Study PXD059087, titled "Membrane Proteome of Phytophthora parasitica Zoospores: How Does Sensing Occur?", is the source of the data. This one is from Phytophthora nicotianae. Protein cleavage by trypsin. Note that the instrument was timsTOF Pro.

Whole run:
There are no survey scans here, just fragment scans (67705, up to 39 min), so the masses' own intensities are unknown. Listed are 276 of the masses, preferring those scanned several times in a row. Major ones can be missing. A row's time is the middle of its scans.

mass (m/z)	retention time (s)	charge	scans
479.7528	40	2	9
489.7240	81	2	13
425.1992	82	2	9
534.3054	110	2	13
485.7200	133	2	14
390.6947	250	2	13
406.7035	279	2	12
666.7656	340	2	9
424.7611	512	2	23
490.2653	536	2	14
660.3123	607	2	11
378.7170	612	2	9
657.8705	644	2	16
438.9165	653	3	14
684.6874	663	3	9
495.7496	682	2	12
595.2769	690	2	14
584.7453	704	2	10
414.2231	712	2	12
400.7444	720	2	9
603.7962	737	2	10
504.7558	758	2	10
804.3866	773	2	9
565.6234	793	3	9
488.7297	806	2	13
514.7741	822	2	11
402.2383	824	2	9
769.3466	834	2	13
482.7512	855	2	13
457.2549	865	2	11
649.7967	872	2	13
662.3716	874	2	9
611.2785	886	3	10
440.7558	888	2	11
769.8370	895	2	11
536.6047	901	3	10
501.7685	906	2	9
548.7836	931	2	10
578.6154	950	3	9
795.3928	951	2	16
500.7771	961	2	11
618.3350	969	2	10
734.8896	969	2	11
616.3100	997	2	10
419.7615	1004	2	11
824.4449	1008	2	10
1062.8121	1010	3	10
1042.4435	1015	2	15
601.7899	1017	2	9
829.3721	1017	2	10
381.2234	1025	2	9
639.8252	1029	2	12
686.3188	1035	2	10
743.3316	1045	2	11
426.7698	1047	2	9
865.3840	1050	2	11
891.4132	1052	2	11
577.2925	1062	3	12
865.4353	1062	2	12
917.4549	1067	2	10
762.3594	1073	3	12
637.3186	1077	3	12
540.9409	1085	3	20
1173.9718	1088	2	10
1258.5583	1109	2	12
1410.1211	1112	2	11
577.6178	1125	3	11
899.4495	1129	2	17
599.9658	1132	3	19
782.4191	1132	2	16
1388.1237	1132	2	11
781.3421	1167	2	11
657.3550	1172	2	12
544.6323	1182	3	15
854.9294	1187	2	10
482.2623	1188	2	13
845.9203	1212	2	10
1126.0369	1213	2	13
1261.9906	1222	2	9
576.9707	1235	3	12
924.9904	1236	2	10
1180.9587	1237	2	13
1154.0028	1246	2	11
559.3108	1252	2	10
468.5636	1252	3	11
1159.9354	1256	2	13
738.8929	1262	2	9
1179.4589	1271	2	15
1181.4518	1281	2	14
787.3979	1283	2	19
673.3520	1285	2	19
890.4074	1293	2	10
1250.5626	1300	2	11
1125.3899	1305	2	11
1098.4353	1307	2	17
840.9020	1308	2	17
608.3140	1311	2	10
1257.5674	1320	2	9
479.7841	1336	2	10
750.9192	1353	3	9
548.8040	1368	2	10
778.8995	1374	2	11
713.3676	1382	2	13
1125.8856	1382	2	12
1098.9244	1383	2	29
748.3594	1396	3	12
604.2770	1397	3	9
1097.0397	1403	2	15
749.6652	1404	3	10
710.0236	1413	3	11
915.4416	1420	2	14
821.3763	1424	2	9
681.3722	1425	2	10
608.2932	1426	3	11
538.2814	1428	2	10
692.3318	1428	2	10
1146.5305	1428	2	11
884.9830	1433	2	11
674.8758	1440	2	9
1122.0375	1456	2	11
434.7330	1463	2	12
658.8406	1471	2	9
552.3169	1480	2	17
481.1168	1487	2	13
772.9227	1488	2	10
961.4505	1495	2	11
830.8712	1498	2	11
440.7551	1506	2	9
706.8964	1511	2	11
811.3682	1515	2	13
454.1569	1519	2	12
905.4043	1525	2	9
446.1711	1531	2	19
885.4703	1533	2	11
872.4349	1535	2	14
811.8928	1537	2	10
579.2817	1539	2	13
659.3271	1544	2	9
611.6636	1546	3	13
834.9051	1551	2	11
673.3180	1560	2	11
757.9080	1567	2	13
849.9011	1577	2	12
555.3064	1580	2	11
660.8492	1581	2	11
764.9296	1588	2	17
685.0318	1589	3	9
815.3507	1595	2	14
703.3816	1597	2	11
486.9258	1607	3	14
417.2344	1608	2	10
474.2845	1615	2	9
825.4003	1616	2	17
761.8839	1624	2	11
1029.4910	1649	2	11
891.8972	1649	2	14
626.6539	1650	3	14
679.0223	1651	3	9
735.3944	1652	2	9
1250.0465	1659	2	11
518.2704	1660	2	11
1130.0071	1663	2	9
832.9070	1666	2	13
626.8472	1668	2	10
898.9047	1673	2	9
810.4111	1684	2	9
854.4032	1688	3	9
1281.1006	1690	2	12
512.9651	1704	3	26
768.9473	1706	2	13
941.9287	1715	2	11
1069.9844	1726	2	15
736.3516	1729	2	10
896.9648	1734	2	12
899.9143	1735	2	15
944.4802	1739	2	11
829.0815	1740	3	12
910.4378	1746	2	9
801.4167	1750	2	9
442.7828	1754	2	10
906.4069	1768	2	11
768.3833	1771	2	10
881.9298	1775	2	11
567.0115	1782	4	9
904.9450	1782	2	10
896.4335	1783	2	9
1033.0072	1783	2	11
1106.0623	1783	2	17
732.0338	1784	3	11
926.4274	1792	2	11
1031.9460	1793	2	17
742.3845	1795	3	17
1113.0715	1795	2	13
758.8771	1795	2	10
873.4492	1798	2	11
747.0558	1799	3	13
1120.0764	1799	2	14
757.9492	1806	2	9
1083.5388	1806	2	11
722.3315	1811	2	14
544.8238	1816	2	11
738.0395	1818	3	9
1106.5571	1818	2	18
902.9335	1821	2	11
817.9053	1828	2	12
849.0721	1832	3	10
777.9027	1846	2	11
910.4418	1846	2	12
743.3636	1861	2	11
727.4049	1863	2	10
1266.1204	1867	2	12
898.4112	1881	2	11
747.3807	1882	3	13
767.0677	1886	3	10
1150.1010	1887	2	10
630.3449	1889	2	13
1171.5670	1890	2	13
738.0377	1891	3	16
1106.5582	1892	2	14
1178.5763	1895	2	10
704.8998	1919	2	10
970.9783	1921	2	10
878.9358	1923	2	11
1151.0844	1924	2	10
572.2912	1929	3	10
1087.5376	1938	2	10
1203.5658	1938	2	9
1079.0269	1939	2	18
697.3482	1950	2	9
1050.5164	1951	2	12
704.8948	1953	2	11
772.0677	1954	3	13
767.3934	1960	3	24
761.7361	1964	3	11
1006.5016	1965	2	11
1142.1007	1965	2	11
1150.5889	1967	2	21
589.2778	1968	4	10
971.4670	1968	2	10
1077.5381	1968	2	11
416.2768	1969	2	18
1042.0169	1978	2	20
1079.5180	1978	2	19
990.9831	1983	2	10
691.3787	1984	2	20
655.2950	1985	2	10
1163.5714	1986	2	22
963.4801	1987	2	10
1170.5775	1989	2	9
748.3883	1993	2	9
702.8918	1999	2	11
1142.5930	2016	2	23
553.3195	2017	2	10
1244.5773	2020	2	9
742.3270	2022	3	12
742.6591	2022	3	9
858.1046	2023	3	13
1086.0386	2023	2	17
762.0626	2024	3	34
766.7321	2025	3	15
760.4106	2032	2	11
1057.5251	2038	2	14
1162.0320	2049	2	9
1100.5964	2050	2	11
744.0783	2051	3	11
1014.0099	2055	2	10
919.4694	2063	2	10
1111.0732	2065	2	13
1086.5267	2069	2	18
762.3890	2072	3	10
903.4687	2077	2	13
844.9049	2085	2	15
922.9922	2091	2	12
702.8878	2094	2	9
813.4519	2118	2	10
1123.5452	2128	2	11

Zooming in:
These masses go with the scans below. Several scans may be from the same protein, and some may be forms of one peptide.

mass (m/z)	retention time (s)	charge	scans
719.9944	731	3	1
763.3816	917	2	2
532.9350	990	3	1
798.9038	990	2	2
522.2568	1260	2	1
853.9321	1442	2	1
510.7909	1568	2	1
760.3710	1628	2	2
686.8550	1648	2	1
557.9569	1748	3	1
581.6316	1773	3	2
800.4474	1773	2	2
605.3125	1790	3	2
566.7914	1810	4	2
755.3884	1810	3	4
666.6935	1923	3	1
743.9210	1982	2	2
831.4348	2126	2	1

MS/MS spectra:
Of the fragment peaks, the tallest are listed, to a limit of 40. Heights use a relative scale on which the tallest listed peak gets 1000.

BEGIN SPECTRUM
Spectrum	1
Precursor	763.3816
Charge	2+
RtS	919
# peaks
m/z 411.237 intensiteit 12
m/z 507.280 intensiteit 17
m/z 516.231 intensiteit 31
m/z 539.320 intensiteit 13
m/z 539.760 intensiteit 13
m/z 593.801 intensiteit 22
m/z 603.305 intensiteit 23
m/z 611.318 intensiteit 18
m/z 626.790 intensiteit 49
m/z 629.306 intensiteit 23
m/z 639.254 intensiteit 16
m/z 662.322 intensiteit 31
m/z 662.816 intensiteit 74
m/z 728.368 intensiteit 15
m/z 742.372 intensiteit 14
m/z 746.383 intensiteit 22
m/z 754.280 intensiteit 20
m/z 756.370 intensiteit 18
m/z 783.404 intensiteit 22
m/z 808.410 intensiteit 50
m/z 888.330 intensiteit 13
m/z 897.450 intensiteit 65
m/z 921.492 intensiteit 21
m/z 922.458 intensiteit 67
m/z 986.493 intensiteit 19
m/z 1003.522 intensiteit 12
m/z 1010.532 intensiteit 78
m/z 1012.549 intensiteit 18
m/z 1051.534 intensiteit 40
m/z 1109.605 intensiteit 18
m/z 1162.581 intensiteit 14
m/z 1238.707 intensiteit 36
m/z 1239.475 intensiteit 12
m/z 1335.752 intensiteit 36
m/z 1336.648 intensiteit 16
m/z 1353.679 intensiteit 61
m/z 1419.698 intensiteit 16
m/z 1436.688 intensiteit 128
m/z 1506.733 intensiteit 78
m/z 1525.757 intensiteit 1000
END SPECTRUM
Fragment ions: precursor 1525.757, b(13) 1436.688, y(9) 1010.532, y(8) 897.450, y(12) 1353.679, b(11)(2+) 626.790, b(5) 516.231, b(12)(2+) 662.322, b(6) 629.306, y(7) 783.404, b(9) 986.493, y(11)-NH3(2+) 611.318, y(10) 1109.605, y(12)-NH3 1336.648, b(13)-NH3 1419.698, y(4) 411.237
Proposed peptide: TADEVINDKEHALA
Est. probability: 99%

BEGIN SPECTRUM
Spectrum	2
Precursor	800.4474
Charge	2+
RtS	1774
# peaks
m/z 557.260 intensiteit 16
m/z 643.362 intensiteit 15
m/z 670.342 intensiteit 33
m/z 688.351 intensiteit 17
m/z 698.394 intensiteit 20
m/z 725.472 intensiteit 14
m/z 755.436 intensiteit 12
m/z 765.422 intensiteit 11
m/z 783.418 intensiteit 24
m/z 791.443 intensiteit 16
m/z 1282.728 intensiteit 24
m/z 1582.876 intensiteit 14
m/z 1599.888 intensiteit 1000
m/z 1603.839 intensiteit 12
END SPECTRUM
Fragment ions: precursor 1599.888, y(11) 1282.728, y(12)(2+) 698.394, precursor-H2O(2+) 791.443, y(6) 725.472
Proposed peptide: GFLGEQDKLNPILR
Est. probability: 60%

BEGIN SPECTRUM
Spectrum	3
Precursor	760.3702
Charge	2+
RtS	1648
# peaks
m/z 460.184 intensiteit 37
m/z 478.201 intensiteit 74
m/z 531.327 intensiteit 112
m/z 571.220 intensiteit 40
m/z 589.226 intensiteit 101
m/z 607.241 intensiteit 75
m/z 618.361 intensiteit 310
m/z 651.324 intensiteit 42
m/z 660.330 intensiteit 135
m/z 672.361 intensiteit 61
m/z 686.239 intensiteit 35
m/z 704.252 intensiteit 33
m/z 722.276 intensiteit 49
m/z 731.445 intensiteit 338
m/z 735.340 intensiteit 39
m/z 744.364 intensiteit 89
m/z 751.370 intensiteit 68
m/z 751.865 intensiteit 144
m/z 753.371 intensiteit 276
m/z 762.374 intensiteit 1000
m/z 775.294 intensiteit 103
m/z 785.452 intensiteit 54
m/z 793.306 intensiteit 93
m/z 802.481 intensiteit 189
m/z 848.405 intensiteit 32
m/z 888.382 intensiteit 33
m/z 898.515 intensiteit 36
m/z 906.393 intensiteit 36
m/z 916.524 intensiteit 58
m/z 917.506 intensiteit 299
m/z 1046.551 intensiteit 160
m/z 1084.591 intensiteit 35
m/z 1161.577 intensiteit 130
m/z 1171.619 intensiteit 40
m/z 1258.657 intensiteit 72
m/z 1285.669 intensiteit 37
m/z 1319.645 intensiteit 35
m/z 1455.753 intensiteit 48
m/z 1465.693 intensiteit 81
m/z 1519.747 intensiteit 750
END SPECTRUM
Fragment ions: precursor-NH3(2+) 751.865, y(12) 1258.657, precursor-H2O(2+) 751.370, y(6) 672.361, y(7) 785.452, y(11) 1171.619, y(8) 898.515, y(10) 1084.591
Proposed peptide: M(ox)NSSGELLDIEAPK
Est. probability: 90%

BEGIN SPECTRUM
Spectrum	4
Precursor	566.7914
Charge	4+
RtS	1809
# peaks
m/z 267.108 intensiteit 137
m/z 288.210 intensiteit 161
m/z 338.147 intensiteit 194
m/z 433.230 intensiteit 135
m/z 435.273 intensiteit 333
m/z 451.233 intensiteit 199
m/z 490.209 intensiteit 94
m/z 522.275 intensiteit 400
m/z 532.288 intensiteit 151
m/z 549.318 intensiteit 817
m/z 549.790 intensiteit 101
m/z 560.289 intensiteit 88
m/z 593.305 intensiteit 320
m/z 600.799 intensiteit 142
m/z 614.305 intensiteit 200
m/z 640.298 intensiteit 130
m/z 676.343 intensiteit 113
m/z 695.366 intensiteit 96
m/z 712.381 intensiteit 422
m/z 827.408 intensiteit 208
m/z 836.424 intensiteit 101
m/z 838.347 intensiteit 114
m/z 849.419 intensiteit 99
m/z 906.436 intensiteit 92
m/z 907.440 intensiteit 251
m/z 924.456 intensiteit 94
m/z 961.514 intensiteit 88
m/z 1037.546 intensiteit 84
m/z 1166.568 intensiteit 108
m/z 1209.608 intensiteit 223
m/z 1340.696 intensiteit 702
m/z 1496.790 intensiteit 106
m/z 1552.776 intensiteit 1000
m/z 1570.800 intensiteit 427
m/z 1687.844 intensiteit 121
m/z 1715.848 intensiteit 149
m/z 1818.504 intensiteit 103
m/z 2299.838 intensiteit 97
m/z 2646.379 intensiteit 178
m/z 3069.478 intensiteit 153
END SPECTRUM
Fragment ions: b(15) 1552.776, y(4) 549.318, b(13) 1340.696, y(13) 1570.800, y(5) 712.381, b(5) 522.275, y(3) 435.273, b(6) 593.305, y(7)-NH3 907.440, b(12)-H2O 1209.608, y(6) 827.408, b(12)(2+) 614.305, b(4) 451.233, b(3) 338.147, y(4)-NH3 532.288, b(16) 1715.848, b(2) 267.108, a(16) 1687.844, b(7)-H2O 676.343, y(9) 1166.568, b(11)(2+) 549.790, y(14)(2+) 836.424, b(16)-H2O(2+) 849.419, y(7) 924.456, y(7)-H2O 906.436, b(10) 961.514, y(8) 1037.546
Proposed peptide: EHALAATGPIHELPDYNFIR
Est. probability: 98%

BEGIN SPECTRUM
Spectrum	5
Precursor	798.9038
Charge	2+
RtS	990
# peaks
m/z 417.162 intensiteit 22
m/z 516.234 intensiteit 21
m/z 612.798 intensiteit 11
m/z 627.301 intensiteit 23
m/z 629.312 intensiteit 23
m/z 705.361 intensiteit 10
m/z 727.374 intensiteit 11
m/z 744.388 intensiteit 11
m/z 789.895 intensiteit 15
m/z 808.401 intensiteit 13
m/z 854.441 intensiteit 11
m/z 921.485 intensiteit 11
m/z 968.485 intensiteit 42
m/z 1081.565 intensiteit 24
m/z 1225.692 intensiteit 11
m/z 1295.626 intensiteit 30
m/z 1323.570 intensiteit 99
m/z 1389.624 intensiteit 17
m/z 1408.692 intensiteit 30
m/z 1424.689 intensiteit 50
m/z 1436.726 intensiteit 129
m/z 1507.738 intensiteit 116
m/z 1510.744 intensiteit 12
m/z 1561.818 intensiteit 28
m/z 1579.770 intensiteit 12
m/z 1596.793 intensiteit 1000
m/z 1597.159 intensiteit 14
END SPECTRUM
Against scan 1, the neutral mass is about 71.04 Da heavier. Recurring here: that scan's b(5) and b(6). Moved by the same mass: that scan's b(13) to 1507.738 (b(14) here), y(7) to 854.441 (y(8) here), y(8) to 968.485 (y(9) here), y(9) to 1081.565 (y(10) here).
Fragment ions: precursor 1596.793, b(13) 1436.726, b(14) 1507.738, y(13) 1424.689, y(9) 968.485, y(10) 1081.565, b(6) 629.312, b(4) 417.162, b(5) 516.234, precursor-H2O(2+) 789.895, y(8) 854.441
Proposed peptide: TADEVINDKEHALAA
Est. probability: 99%

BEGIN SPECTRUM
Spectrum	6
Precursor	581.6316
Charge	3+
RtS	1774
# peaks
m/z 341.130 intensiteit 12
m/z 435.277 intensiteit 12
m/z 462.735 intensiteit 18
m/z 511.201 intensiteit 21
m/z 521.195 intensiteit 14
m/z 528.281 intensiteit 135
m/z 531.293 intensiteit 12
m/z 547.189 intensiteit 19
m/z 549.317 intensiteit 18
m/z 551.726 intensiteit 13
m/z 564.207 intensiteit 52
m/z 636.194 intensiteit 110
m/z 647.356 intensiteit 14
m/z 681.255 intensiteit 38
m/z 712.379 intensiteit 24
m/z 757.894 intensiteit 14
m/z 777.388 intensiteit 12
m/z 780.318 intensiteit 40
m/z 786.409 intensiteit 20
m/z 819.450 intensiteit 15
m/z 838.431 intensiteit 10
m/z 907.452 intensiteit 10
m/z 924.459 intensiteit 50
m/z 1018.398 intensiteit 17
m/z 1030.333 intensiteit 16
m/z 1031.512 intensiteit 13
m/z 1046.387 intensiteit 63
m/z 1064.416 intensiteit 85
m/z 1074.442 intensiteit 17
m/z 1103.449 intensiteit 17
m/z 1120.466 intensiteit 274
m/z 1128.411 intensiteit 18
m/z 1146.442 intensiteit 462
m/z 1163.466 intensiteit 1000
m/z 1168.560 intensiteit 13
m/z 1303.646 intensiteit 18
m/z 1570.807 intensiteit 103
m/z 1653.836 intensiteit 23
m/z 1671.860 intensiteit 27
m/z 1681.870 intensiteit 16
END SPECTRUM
Compared with scan 4, this peptide measures about 521.26 Da lighter. Recurring here: scan 4's y(3), y(4), y(5), y(7) and y(13). Moved by the same mass: scan 4's b(13) to 819.450 (b(8) here), b(15) to 1031.512 (b(10) here).
Fragment ions: y(13) 1570.807, y(7) 924.459, y(14) 1671.860, y(5) 712.379, y(14)-H2O 1653.836, y(10) 1303.646, y(4) 549.317, y(7)(2+) 462.735, b(8) 819.450, b(10) 1031.512, y(3) 435.277, y(13)-NH3(2+) 777.388
Proposed peptide: ATGPIHELPDYNFIR
Est. probability: 85%

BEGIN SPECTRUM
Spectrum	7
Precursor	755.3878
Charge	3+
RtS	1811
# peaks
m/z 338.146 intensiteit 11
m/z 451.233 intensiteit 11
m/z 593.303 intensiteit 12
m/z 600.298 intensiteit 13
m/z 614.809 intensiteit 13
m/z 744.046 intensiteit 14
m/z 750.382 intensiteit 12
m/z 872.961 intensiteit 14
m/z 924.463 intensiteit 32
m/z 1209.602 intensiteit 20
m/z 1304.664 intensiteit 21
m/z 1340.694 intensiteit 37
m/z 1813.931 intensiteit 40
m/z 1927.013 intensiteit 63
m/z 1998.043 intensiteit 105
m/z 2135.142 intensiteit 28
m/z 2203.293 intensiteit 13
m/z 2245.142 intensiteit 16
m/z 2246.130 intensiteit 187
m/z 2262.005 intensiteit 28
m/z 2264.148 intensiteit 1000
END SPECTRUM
Same neutral mass as scan 4, at another charge and at about the same time. Shared peaks include scan 4's b(3), b(4), b(6), b(13) and y(7).
Fragment ions: precursor 2264.148, y(18) 1998.043, y(17) 1927.013, y(16) 1813.931, b(13) 1340.694, y(7) 924.463, y(19) 2135.142, b(12)-H2O 1209.602, b(6) 593.303, b(4) 451.233, b(3) 338.146
Proposed peptide: EHALAATGPIHELPDYNFIR
Est. probability: 90%

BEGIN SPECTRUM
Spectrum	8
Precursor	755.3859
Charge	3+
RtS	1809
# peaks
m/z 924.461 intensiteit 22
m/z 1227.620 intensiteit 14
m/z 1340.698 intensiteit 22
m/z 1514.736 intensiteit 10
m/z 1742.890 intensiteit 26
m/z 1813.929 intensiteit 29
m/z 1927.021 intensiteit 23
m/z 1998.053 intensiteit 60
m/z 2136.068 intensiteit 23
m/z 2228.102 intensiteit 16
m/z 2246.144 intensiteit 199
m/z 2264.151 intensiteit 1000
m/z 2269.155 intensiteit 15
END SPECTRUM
Same precursor as scan 7 and at about the same time. Shared peaks include scan 7's b(13), y(7), y(16), y(17) and y(18).
Fragment ions: precursor 2264.151, y(18) 1998.053, y(16) 1813.929, y(15) 1742.890, y(17) 1927.021, y(7) 924.461, b(13) 1340.698, b(12) 1227.620
Proposed peptide: EHALAATGPIHELPDYNFIR
Est. probability: 90%

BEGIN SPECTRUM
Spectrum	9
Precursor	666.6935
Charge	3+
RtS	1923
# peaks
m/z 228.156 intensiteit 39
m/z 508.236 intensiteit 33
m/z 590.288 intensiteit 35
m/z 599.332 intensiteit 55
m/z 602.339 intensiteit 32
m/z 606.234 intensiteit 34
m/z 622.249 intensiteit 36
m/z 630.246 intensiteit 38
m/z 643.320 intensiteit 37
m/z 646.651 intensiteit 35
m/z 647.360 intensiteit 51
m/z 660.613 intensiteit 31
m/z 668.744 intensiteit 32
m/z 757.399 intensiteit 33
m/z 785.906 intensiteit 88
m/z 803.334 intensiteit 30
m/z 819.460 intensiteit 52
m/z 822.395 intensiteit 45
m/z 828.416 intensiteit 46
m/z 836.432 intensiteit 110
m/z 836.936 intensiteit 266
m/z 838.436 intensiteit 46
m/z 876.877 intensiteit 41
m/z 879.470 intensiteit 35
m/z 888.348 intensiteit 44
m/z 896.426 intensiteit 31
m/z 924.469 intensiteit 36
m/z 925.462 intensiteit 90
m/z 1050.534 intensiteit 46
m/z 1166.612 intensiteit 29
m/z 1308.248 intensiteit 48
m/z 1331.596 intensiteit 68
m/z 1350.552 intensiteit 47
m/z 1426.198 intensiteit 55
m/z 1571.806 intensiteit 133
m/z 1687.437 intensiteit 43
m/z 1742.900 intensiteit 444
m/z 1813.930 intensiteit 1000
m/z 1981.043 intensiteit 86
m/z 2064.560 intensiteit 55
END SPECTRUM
Fragment ions: y(16) 1813.930, y(15) 1742.900, y(14)(2+) 836.432, y(13)(2+) 785.906, y(10)-H2O(2+) 643.320, y(7) 924.469, y(12)(2+) 757.399
Proposed peptide: ALAATGPIHELPDYNFIR
Est. probability: 35%

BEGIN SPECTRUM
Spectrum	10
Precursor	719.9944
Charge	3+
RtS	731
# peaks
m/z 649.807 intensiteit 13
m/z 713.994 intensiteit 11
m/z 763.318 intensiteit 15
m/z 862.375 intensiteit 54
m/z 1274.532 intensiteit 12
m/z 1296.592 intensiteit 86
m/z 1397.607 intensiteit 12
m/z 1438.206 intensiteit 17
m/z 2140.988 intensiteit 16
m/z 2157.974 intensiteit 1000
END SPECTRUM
Fragment ions: precursor 2157.974, y(12) 1296.592, b(8) 862.375, b(7) 763.318, b(12) 1274.532, precursor-H2O(3+) 713.994
Proposed peptide: AQDHSSHVPDAEDGEEPLPK
Est. probability: 60%

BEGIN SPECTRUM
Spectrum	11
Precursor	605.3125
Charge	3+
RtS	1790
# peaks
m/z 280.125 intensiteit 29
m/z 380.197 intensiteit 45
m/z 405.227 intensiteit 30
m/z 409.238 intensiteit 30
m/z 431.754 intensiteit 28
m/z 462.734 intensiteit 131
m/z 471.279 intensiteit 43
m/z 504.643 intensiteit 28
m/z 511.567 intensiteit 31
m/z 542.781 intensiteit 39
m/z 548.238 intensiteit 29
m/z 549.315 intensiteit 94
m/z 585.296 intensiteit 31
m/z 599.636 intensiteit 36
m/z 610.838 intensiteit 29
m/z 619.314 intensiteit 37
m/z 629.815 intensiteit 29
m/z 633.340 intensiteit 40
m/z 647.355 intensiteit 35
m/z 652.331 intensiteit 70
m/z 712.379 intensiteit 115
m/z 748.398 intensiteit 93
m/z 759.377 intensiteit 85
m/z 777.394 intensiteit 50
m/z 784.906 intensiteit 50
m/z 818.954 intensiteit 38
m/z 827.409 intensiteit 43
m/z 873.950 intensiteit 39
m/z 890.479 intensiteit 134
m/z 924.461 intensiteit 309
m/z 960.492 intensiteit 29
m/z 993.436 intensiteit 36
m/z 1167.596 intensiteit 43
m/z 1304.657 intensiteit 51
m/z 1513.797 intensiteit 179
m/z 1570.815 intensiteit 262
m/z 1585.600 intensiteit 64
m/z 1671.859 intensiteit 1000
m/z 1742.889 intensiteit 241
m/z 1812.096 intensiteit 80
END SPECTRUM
Relative to scan 6, the neutral mass is about 71.04 Da heavier. The peaks in common include that scan's y(4), y(5), y(7), y(7)(2+), y(13) and y(14). Shifted by that mass: scan 6's b(8) to 890.479 (b(9) here).
Fragment ions: y(14) 1671.859, y(7) 924.461, y(13) 1570.815, y(15) 1742.889, y(12) 1513.797, b(9) 890.479, y(7)(2+) 462.734, y(5) 712.379, y(4) 549.315, y(12)-H2O(2+) 748.398, b(8)-H2O 759.377, y(10)(2+) 652.331, b(8) 777.394, b(5)-H2O 380.197, y(6) 827.409, b(11)-H2O(2+) 542.781, precursor-NH3(3+) 599.636, GPIH internal 405.227
Proposed peptide: AATGPIHELPDYNFIR
Est. probability: 99%

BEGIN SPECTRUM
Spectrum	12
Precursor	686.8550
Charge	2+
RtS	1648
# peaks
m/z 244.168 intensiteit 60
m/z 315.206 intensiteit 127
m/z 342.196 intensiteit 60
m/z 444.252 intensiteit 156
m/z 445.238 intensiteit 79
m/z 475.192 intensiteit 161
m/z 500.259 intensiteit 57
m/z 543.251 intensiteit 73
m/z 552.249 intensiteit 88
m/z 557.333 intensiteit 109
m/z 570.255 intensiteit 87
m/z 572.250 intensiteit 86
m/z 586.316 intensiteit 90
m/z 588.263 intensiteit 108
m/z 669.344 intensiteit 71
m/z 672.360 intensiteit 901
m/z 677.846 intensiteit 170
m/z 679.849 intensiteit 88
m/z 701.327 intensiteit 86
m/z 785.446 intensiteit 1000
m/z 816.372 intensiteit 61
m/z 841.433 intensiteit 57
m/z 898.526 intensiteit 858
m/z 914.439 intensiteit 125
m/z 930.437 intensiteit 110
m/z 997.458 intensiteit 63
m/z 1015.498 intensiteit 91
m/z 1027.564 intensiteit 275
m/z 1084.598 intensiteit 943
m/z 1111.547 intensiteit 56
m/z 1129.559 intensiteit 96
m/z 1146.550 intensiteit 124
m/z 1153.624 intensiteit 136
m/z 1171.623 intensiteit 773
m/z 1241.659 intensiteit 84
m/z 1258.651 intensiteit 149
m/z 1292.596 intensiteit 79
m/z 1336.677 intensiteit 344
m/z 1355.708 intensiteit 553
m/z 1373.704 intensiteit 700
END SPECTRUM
Compared with scan 3, the neutral mass is about 147.03 Da lighter. Recurring here: scan 3's y(6), y(7), y(8), y(10), y(11) and y(12).
Fragment ions: y(7) 785.446, y(10) 1084.598, y(6) 672.360, y(8) 898.526, y(11) 1171.623, y(9) 1027.564, precursor-H2O(2+) 677.846, y(4) 444.252, y(12) 1258.651, y(11)-H2O 1153.624, y(3) 315.206, y(5) 557.333, b(6) 588.263, b(11) 1129.559, y(11)(2+) 586.316, b(6)-H2O 570.255, b(8) 816.372, y(2) 244.168, b(11)-H2O 1111.547
Proposed peptide: NSSGELLDIEAPK
Est. probability: 99%

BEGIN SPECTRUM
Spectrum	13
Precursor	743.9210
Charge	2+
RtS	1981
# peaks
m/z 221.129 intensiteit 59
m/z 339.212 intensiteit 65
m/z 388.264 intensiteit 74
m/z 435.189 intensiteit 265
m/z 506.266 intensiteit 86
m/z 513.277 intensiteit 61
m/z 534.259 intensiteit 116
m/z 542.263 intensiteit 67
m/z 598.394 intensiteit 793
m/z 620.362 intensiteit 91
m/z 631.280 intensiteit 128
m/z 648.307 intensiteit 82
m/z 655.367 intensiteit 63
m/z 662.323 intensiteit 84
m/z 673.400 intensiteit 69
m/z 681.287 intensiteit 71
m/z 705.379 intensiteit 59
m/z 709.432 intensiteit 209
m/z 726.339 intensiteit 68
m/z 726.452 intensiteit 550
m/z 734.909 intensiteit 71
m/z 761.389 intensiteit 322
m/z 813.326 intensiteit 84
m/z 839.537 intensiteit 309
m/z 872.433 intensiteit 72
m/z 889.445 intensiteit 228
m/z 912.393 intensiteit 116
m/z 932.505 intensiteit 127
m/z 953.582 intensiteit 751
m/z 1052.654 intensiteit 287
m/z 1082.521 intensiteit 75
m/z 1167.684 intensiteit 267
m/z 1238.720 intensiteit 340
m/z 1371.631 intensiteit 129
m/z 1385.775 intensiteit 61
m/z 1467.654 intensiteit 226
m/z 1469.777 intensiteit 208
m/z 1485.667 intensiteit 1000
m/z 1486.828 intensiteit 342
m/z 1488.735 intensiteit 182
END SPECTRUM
Fragment ions: y(5) 598.394, y(8) 953.582, y(6) 726.452, precursor 1486.828, y(11) 1238.720, b(7) 761.389, y(7) 839.537, y(9) 1052.654, y(10) 1167.684, b(4) 435.189, b(8) 889.445, y(6)-NH3 709.432, b(6)-NH3 631.280, b(5) 534.259, a(5) 506.266, b(6) 648.307, precursor-H2O(2+) 734.909, y(12) 1385.775, a(2) 221.129
Proposed peptide: TFADVNIQPLQLK
Est. probability: 99%

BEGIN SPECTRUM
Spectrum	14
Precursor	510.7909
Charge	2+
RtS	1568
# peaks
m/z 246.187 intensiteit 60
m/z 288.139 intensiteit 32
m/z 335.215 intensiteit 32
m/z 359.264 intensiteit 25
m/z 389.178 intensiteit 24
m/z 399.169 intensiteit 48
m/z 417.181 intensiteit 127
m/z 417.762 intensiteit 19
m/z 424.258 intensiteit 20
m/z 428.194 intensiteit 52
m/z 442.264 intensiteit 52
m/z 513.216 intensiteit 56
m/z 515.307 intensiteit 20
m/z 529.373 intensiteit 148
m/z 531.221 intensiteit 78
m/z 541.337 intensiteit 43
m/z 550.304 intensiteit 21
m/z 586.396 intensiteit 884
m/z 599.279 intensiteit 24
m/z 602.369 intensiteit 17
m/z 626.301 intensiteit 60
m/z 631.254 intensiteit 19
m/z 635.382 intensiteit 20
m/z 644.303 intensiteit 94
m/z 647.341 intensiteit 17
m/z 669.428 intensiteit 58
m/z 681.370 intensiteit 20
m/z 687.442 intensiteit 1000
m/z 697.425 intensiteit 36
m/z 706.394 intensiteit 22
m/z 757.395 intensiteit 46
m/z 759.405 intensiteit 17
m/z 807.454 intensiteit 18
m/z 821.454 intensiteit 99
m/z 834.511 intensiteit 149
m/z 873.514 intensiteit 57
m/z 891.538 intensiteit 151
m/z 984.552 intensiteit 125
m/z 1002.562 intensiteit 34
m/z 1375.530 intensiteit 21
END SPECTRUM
Fragment ions: y(7) 687.442, y(6) 586.396, y(9) 891.538, y(8) 834.511, y(5) 529.373, b(4)-H2O 417.181, b(7)-H2O 644.303, b(6)-H2O 531.221, y(7)-H2O 669.428, y(9)-H2O 873.514, b(8)-H2O 757.395, y(7)-H2O(2+) 335.215, y(3) 359.264, y(8)(2+) 417.762
Proposed peptide: EGFTGGLIVK
Est. probability: 99%

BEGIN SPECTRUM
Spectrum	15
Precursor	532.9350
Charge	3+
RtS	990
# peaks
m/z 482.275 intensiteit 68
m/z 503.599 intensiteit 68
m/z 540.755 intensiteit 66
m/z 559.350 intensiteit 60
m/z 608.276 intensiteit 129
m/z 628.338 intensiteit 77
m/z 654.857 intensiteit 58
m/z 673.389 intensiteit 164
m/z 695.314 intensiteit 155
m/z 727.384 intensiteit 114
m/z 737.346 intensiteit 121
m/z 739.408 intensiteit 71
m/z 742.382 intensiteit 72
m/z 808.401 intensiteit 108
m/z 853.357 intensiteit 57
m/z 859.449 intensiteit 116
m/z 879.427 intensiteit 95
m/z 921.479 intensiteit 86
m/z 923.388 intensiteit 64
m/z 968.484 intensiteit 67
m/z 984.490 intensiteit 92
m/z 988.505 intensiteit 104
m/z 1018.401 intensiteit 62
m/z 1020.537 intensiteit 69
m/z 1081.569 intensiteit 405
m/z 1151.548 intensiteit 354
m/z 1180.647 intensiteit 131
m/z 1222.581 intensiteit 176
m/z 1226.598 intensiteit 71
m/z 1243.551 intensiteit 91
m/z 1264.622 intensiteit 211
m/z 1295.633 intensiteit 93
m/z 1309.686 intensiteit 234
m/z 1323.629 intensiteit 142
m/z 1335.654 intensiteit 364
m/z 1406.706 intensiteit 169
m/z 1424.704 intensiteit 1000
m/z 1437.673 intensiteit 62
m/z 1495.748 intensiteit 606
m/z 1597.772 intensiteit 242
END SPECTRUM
The same neutral mass as scan 5, at another charge and at about the same time. Shared peaks include that scan's y(9), y(10) and y(13).
Fragment ions: y(13) 1424.704, y(14) 1495.748, y(10) 1081.569, y(12) 1309.686, y(13)-H2O 1406.706, b(12) 1323.629, y(11) 1180.647, a(12) 1295.633, y(7) 739.408, y(5) 482.275, y(9) 968.484
Proposed peptide: TADEVINDKEHALAA
Est. probability: 99%

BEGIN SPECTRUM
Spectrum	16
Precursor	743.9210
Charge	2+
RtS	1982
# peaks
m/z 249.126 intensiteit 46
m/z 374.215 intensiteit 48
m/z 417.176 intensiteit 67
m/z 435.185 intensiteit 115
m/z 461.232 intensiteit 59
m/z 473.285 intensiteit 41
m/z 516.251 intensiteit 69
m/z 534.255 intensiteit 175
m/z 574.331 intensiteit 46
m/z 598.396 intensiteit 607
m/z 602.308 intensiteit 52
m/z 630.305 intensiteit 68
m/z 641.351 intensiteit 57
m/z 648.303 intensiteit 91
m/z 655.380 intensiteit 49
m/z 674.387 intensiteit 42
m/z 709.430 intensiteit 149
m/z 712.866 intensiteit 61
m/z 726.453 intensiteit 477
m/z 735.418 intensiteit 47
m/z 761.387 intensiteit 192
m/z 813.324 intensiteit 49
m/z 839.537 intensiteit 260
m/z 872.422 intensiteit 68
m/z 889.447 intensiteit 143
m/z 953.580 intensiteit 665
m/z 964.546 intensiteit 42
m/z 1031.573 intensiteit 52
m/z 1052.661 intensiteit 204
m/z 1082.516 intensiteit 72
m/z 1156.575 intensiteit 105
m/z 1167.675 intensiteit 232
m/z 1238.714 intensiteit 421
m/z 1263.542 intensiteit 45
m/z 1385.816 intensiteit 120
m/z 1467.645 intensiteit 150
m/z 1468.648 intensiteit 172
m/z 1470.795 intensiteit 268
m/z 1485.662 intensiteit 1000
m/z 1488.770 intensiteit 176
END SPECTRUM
Same precursor as scan 13 and at about the same time. The peaks in common include that scan's b(8), y(5), y(6), y(7), y(8), y(9), y(10) and y(11).
Fragment ions: y(8) 953.580, y(5) 598.396, y(6) 726.453, y(11) 1238.714, y(7) 839.537, y(10) 1167.675, y(9) 1052.661, b(7) 761.387, b(5) 534.255, y(6)-NH3 709.430, b(8) 889.447, b(4) 435.185, b(6) 648.303, b(5)-H2O 516.251, b(8)-NH3 872.422, b(4)-H2O 417.176, precursor-NH3(2+) 735.418, b(2) 249.126
Proposed peptide: TFADVNIQPLQLK
Est. probability: 99%

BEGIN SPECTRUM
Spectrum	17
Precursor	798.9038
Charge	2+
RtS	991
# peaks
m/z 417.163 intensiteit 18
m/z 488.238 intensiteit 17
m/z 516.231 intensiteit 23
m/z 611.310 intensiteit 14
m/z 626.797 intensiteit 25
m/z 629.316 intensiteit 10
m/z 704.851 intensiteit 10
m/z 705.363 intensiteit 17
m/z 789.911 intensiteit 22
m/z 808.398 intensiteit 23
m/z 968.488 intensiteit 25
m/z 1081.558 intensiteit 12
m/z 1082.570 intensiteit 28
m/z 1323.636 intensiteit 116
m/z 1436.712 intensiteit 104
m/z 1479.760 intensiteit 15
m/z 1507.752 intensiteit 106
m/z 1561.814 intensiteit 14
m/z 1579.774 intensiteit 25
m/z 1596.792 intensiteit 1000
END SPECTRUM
Same precursor as scan 5 and at about the same time. Recurring here: scan 5's b(4), b(5), b(6), b(13), b(14), y(9) and y(10).
Fragment ions: precursor 1596.792, b(12) 1323.636, b(14) 1507.752, b(13) 1436.712, b(11)(2+) 626.797, y(9) 968.488, b(5) 516.231, b(4) 417.163, a(5) 488.238, y(6) 611.310, y(10) 1081.558, b(6) 629.316
Proposed peptide: TADEVINDKEHALAA
Est. probability: 99%

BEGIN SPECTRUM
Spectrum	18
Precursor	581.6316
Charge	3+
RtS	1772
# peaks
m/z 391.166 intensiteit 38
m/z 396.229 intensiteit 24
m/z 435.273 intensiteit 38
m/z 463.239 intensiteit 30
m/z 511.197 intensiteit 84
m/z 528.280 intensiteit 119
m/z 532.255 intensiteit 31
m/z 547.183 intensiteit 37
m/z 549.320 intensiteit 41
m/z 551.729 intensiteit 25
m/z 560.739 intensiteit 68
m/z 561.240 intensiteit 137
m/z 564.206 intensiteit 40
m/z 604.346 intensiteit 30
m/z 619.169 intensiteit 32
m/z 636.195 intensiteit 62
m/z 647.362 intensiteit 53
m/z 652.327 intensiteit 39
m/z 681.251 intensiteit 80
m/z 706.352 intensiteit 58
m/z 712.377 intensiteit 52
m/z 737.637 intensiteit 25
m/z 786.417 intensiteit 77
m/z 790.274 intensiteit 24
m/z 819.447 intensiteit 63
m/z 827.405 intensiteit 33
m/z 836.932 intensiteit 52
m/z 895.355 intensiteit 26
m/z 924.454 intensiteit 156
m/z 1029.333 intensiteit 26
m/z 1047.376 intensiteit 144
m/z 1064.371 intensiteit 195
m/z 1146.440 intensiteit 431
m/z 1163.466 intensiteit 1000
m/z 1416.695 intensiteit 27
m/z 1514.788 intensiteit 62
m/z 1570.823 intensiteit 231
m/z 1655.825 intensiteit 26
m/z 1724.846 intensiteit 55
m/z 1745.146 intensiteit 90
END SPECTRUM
Same precursor as scan 6 and at about the same time. Recurring here: scan 6's b(8), y(3), y(4), y(5), y(7) and y(13).
Fragment ions: y(13) 1570.823, y(7) 924.454, b(8) 819.447, b(7) 706.352, y(5) 712.377, y(4) 549.320, y(10)(2+) 652.327, y(3) 435.273, y(6) 827.405
Proposed peptide: ATGPIHELPDYNFIR
Est. probability: 99%

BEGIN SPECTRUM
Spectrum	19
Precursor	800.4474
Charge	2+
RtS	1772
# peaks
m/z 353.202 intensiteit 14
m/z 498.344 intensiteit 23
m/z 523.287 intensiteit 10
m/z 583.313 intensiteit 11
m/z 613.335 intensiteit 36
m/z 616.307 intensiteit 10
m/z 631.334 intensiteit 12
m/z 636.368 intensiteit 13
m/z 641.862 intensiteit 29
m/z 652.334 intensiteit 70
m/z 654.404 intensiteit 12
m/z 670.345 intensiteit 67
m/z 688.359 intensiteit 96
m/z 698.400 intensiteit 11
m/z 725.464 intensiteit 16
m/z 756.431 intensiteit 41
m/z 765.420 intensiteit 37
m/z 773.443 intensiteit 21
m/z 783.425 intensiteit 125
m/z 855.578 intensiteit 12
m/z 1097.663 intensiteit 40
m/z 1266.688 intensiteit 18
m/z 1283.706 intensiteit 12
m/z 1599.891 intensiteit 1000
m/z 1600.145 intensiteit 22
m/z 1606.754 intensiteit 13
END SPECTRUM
Fragment ions: precursor 1599.891, y(11)(2+) 641.862, y(4) 498.344, y(6) 725.464, y(12)(2+) 698.400
Proposed peptide: GFLGEQDKLNPILR
Est. probability: 90%

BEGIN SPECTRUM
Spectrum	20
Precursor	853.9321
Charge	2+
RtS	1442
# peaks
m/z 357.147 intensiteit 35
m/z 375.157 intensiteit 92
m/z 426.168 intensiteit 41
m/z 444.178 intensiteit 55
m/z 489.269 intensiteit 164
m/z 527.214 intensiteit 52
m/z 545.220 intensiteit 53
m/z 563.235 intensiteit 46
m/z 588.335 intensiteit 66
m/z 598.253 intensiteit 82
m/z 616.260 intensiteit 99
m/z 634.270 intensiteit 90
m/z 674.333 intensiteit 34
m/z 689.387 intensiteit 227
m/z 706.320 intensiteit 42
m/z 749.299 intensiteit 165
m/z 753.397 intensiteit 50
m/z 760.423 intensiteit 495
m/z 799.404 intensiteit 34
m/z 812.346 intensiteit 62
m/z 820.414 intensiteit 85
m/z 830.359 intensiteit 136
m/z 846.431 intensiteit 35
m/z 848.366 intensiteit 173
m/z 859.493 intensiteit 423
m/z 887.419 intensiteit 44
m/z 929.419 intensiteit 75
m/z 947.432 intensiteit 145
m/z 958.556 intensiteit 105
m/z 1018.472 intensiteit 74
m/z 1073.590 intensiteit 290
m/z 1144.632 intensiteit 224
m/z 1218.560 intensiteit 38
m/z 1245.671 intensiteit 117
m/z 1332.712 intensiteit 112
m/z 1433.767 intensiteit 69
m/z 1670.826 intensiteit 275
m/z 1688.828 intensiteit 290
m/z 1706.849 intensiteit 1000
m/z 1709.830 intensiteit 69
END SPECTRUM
Fragment ions: precursor 1706.849, y(7) 760.423, y(8) 859.493, y(10) 1073.590, y(6) 689.387, y(11) 1144.632, b(9) 848.366, b(8) 749.299, y(4) 489.269, b(10) 947.432, b(9)-H2O 830.359, y(12) 1245.671, y(13) 1332.712, y(9) 958.556, b(7)-H2O 616.260, b(4) 375.157, b(7) 634.270, b(10)-H2O 929.419, b(11) 1018.472, y(14) 1433.767, y(5) 588.335, b(5)-H2O 444.178, b(6)-H2O 545.220, b(6) 563.235, b(4)-H2O 357.147
Proposed peptide: SDATSTADVVATVDVQK
Est. probability: 99%

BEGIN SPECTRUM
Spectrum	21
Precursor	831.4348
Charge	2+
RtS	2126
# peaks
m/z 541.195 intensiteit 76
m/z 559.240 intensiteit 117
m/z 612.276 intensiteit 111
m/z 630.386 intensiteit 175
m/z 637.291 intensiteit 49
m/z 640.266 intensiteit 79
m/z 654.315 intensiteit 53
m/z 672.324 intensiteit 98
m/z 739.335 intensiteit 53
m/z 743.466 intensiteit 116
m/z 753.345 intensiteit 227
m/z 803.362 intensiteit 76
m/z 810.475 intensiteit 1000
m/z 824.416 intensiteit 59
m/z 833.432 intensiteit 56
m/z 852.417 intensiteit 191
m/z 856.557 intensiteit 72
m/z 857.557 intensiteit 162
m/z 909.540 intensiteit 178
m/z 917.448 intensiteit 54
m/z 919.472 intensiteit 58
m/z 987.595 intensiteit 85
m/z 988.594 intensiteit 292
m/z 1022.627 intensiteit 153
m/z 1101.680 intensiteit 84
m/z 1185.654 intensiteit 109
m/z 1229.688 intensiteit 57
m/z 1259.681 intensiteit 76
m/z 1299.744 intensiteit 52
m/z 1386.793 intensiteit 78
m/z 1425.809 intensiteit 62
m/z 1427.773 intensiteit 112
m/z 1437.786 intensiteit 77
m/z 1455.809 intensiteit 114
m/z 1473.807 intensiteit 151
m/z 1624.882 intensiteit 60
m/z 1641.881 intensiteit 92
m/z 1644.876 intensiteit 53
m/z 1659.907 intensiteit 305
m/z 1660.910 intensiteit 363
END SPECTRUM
Fragment ions: y(8) 810.475, b(6) 753.345, b(7) 852.417, y(9) 909.540, y(10) 1022.627, b(5) 640.266, b(4) 541.195, a(7) 824.416
Proposed peptide: YFDDVLVPPEGVLAK
Est. probability: 90%

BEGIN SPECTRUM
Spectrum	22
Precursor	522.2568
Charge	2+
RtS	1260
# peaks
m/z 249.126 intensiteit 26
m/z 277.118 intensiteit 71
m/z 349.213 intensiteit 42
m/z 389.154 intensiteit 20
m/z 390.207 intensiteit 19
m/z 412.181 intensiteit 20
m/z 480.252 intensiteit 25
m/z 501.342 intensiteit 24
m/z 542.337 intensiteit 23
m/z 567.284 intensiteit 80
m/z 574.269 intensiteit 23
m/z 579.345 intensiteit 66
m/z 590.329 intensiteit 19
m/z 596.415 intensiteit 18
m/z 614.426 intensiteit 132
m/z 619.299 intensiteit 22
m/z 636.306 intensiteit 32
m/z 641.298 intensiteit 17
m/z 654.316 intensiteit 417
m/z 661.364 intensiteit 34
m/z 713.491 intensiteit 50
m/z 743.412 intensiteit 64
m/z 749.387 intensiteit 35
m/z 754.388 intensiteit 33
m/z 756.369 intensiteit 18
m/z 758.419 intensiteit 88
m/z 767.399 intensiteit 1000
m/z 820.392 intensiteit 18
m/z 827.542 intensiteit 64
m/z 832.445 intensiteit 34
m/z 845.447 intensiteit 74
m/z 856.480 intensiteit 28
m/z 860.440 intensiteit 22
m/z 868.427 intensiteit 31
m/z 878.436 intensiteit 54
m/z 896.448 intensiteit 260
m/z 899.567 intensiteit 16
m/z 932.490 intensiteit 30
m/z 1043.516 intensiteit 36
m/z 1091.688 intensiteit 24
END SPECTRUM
Fragment ions: y(7) 767.399, y(6) 654.316, y(8) 896.448, y(5) 567.284, b(2) 277.118, y(8)-H2O 878.436, y(3) 349.213, precursor 1043.516, y(7)-H2O 749.387, y(6)-H2O 636.306, a(2) 249.126, y(4) 480.252, b(3) 390.207
Proposed peptide: FELSSMTTK
Est. probability: 99%

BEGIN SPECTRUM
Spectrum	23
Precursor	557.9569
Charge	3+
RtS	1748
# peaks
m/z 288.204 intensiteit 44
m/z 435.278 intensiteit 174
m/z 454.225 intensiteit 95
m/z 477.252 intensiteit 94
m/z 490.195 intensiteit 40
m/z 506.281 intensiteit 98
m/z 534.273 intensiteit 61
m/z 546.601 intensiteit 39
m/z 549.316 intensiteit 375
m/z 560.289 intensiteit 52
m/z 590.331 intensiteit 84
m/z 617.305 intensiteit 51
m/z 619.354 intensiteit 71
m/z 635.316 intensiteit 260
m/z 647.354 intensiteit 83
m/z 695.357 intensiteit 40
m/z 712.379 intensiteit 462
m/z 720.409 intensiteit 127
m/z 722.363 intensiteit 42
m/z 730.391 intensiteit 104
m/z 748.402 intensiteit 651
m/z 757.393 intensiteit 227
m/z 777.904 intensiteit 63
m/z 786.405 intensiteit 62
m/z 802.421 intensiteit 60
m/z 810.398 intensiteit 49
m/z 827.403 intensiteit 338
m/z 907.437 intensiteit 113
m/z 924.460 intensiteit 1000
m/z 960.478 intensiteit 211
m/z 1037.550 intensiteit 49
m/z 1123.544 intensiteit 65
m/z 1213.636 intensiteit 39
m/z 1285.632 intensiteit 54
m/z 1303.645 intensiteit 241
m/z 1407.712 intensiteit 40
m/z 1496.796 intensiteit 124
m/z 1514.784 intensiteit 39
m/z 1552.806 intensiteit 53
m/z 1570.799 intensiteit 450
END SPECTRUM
Compared with scan 6, this peptide measures about 71.02 Da lighter. The peaks in common include scan 6's y(3), y(4), y(5), y(7), y(10) and y(13). Moved by the same mass: that scan's b(10) to 960.478 (b(9) here).
Fragment ions: y(7) 924.460, b(7) 748.402, y(5) 712.379, y(13) 1570.799, y(4) 549.316, y(6) 827.403, b(6) 635.316, y(10) 1303.645, y(12)(2+) 757.393, b(9) 960.478, y(3) 435.278, a(7) 720.409, y(7)-NH3 907.437, b(7)-H2O 730.391, b(5) 506.281, y(7)-NH3(2+) 454.225, PIHEL internal 590.331, b(10) 1123.544, y(10)-H2O 1285.632, y(13)-H2O 1552.806, b(6)-H2O 617.305, y(8) 1037.550, y(2) 288.204, y(5)-NH3 695.357, PDYN internal 490.195
Proposed peptide: TGPIHELPDYNFIR
Est. probability: 99%

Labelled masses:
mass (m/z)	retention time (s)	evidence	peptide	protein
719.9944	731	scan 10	AQDHSSHVPDAEDGEEPLPK (uncertain)	Sodium/calcium exchanger membrane region domain-containing protein (W2JAB2), if the peptide is right
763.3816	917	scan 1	TADEVINDKEHALA	mitochondrial processing peptidase (W2LCI8)
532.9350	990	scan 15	TADEVINDKEHALAA	mitochondrial processing peptidase (W2LCI8)
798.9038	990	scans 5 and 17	TADEVINDKEHALAA	mitochondrial processing peptidase (W2LCI8)
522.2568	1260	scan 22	FELSSMTTK	Phosphotyrosine protein phosphatase I domain-containing protein (A0A0W8AXZ1)
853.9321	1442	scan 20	SDATSTADVVATVDVQK	Sodium/calcium exchanger membrane region domain-containing protein (W2JAB2)
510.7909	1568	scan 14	EGFTGGLIVK	Phosphotyrosine protein phosphatase I domain-containing protein (A0A0W8AXZ1)
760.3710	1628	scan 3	M(ox)NSSGELLDIEAPK	Sodium/calcium exchanger membrane region domain-containing protein (W2JAB2)
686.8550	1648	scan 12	NSSGELLDIEAPK	Sodium/calcium exchanger membrane region domain-containing protein (W2JAB2)
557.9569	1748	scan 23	TGPIHELPDYNFIR	mitochondrial processing peptidase (W2LCI8)
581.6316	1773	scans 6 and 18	ATGPIHELPDYNFIR	mitochondrial processing peptidase (W2LCI8)
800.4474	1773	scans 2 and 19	GFLGEQDKLNPILR	Sodium/calcium exchanger membrane region domain-containing protein (W2JAB2)
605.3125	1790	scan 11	AATGPIHELPDYNFIR	mitochondrial processing peptidase (W2LCI8)
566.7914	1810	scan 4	EHALAATGPIHELPDYNFIR	mitochondrial processing peptidase (W2LCI8)
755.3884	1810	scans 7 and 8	EHALAATGPIHELPDYNFIR	mitochondrial processing peptidase (W2LCI8)
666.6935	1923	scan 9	ALAATGPIHELPDYNFIR (only a guess)	mitochondrial processing peptidase (W2LCI8), if the peptide is right
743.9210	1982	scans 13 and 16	TFADVNIQPLQLK	Phosphotyrosine protein phosphatase I domain-containing protein (A0A0W8AXZ1)
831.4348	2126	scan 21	YFDDVLVPPEGVLAK	Sodium/calcium exchanger membrane region domain-containing protein (W2JAB2)

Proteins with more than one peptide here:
- Scans 1, 4, 5, 6, 7, 8, 11, 15, 17, 18 and 23: 6 peptides of mitochondrial processing peptidase (AM587_10010230, W2LCI8). These scans cover residues 430-458 of its 466 residues. Scan 9 may belong here too.
- Scans 3, 12, 19, 20 and 21: 5 peptides of Sodium/calcium exchanger membrane region domain-containing protein (L914_06563, W2JAB2). These scans cover residues 256-272, 282-295, 310-323 and 354-368 of its 554 residues. Scans 2 and 10 may belong here too.
- Scans 13, 14, 16 and 22: 3 peptides of Phosphotyrosine protein phosphatase I domain-containing protein (AM587_10013204, A0A0W8AXZ1). These scans cover residues 260-268, 370-379 and 452-464 of its 761 residues.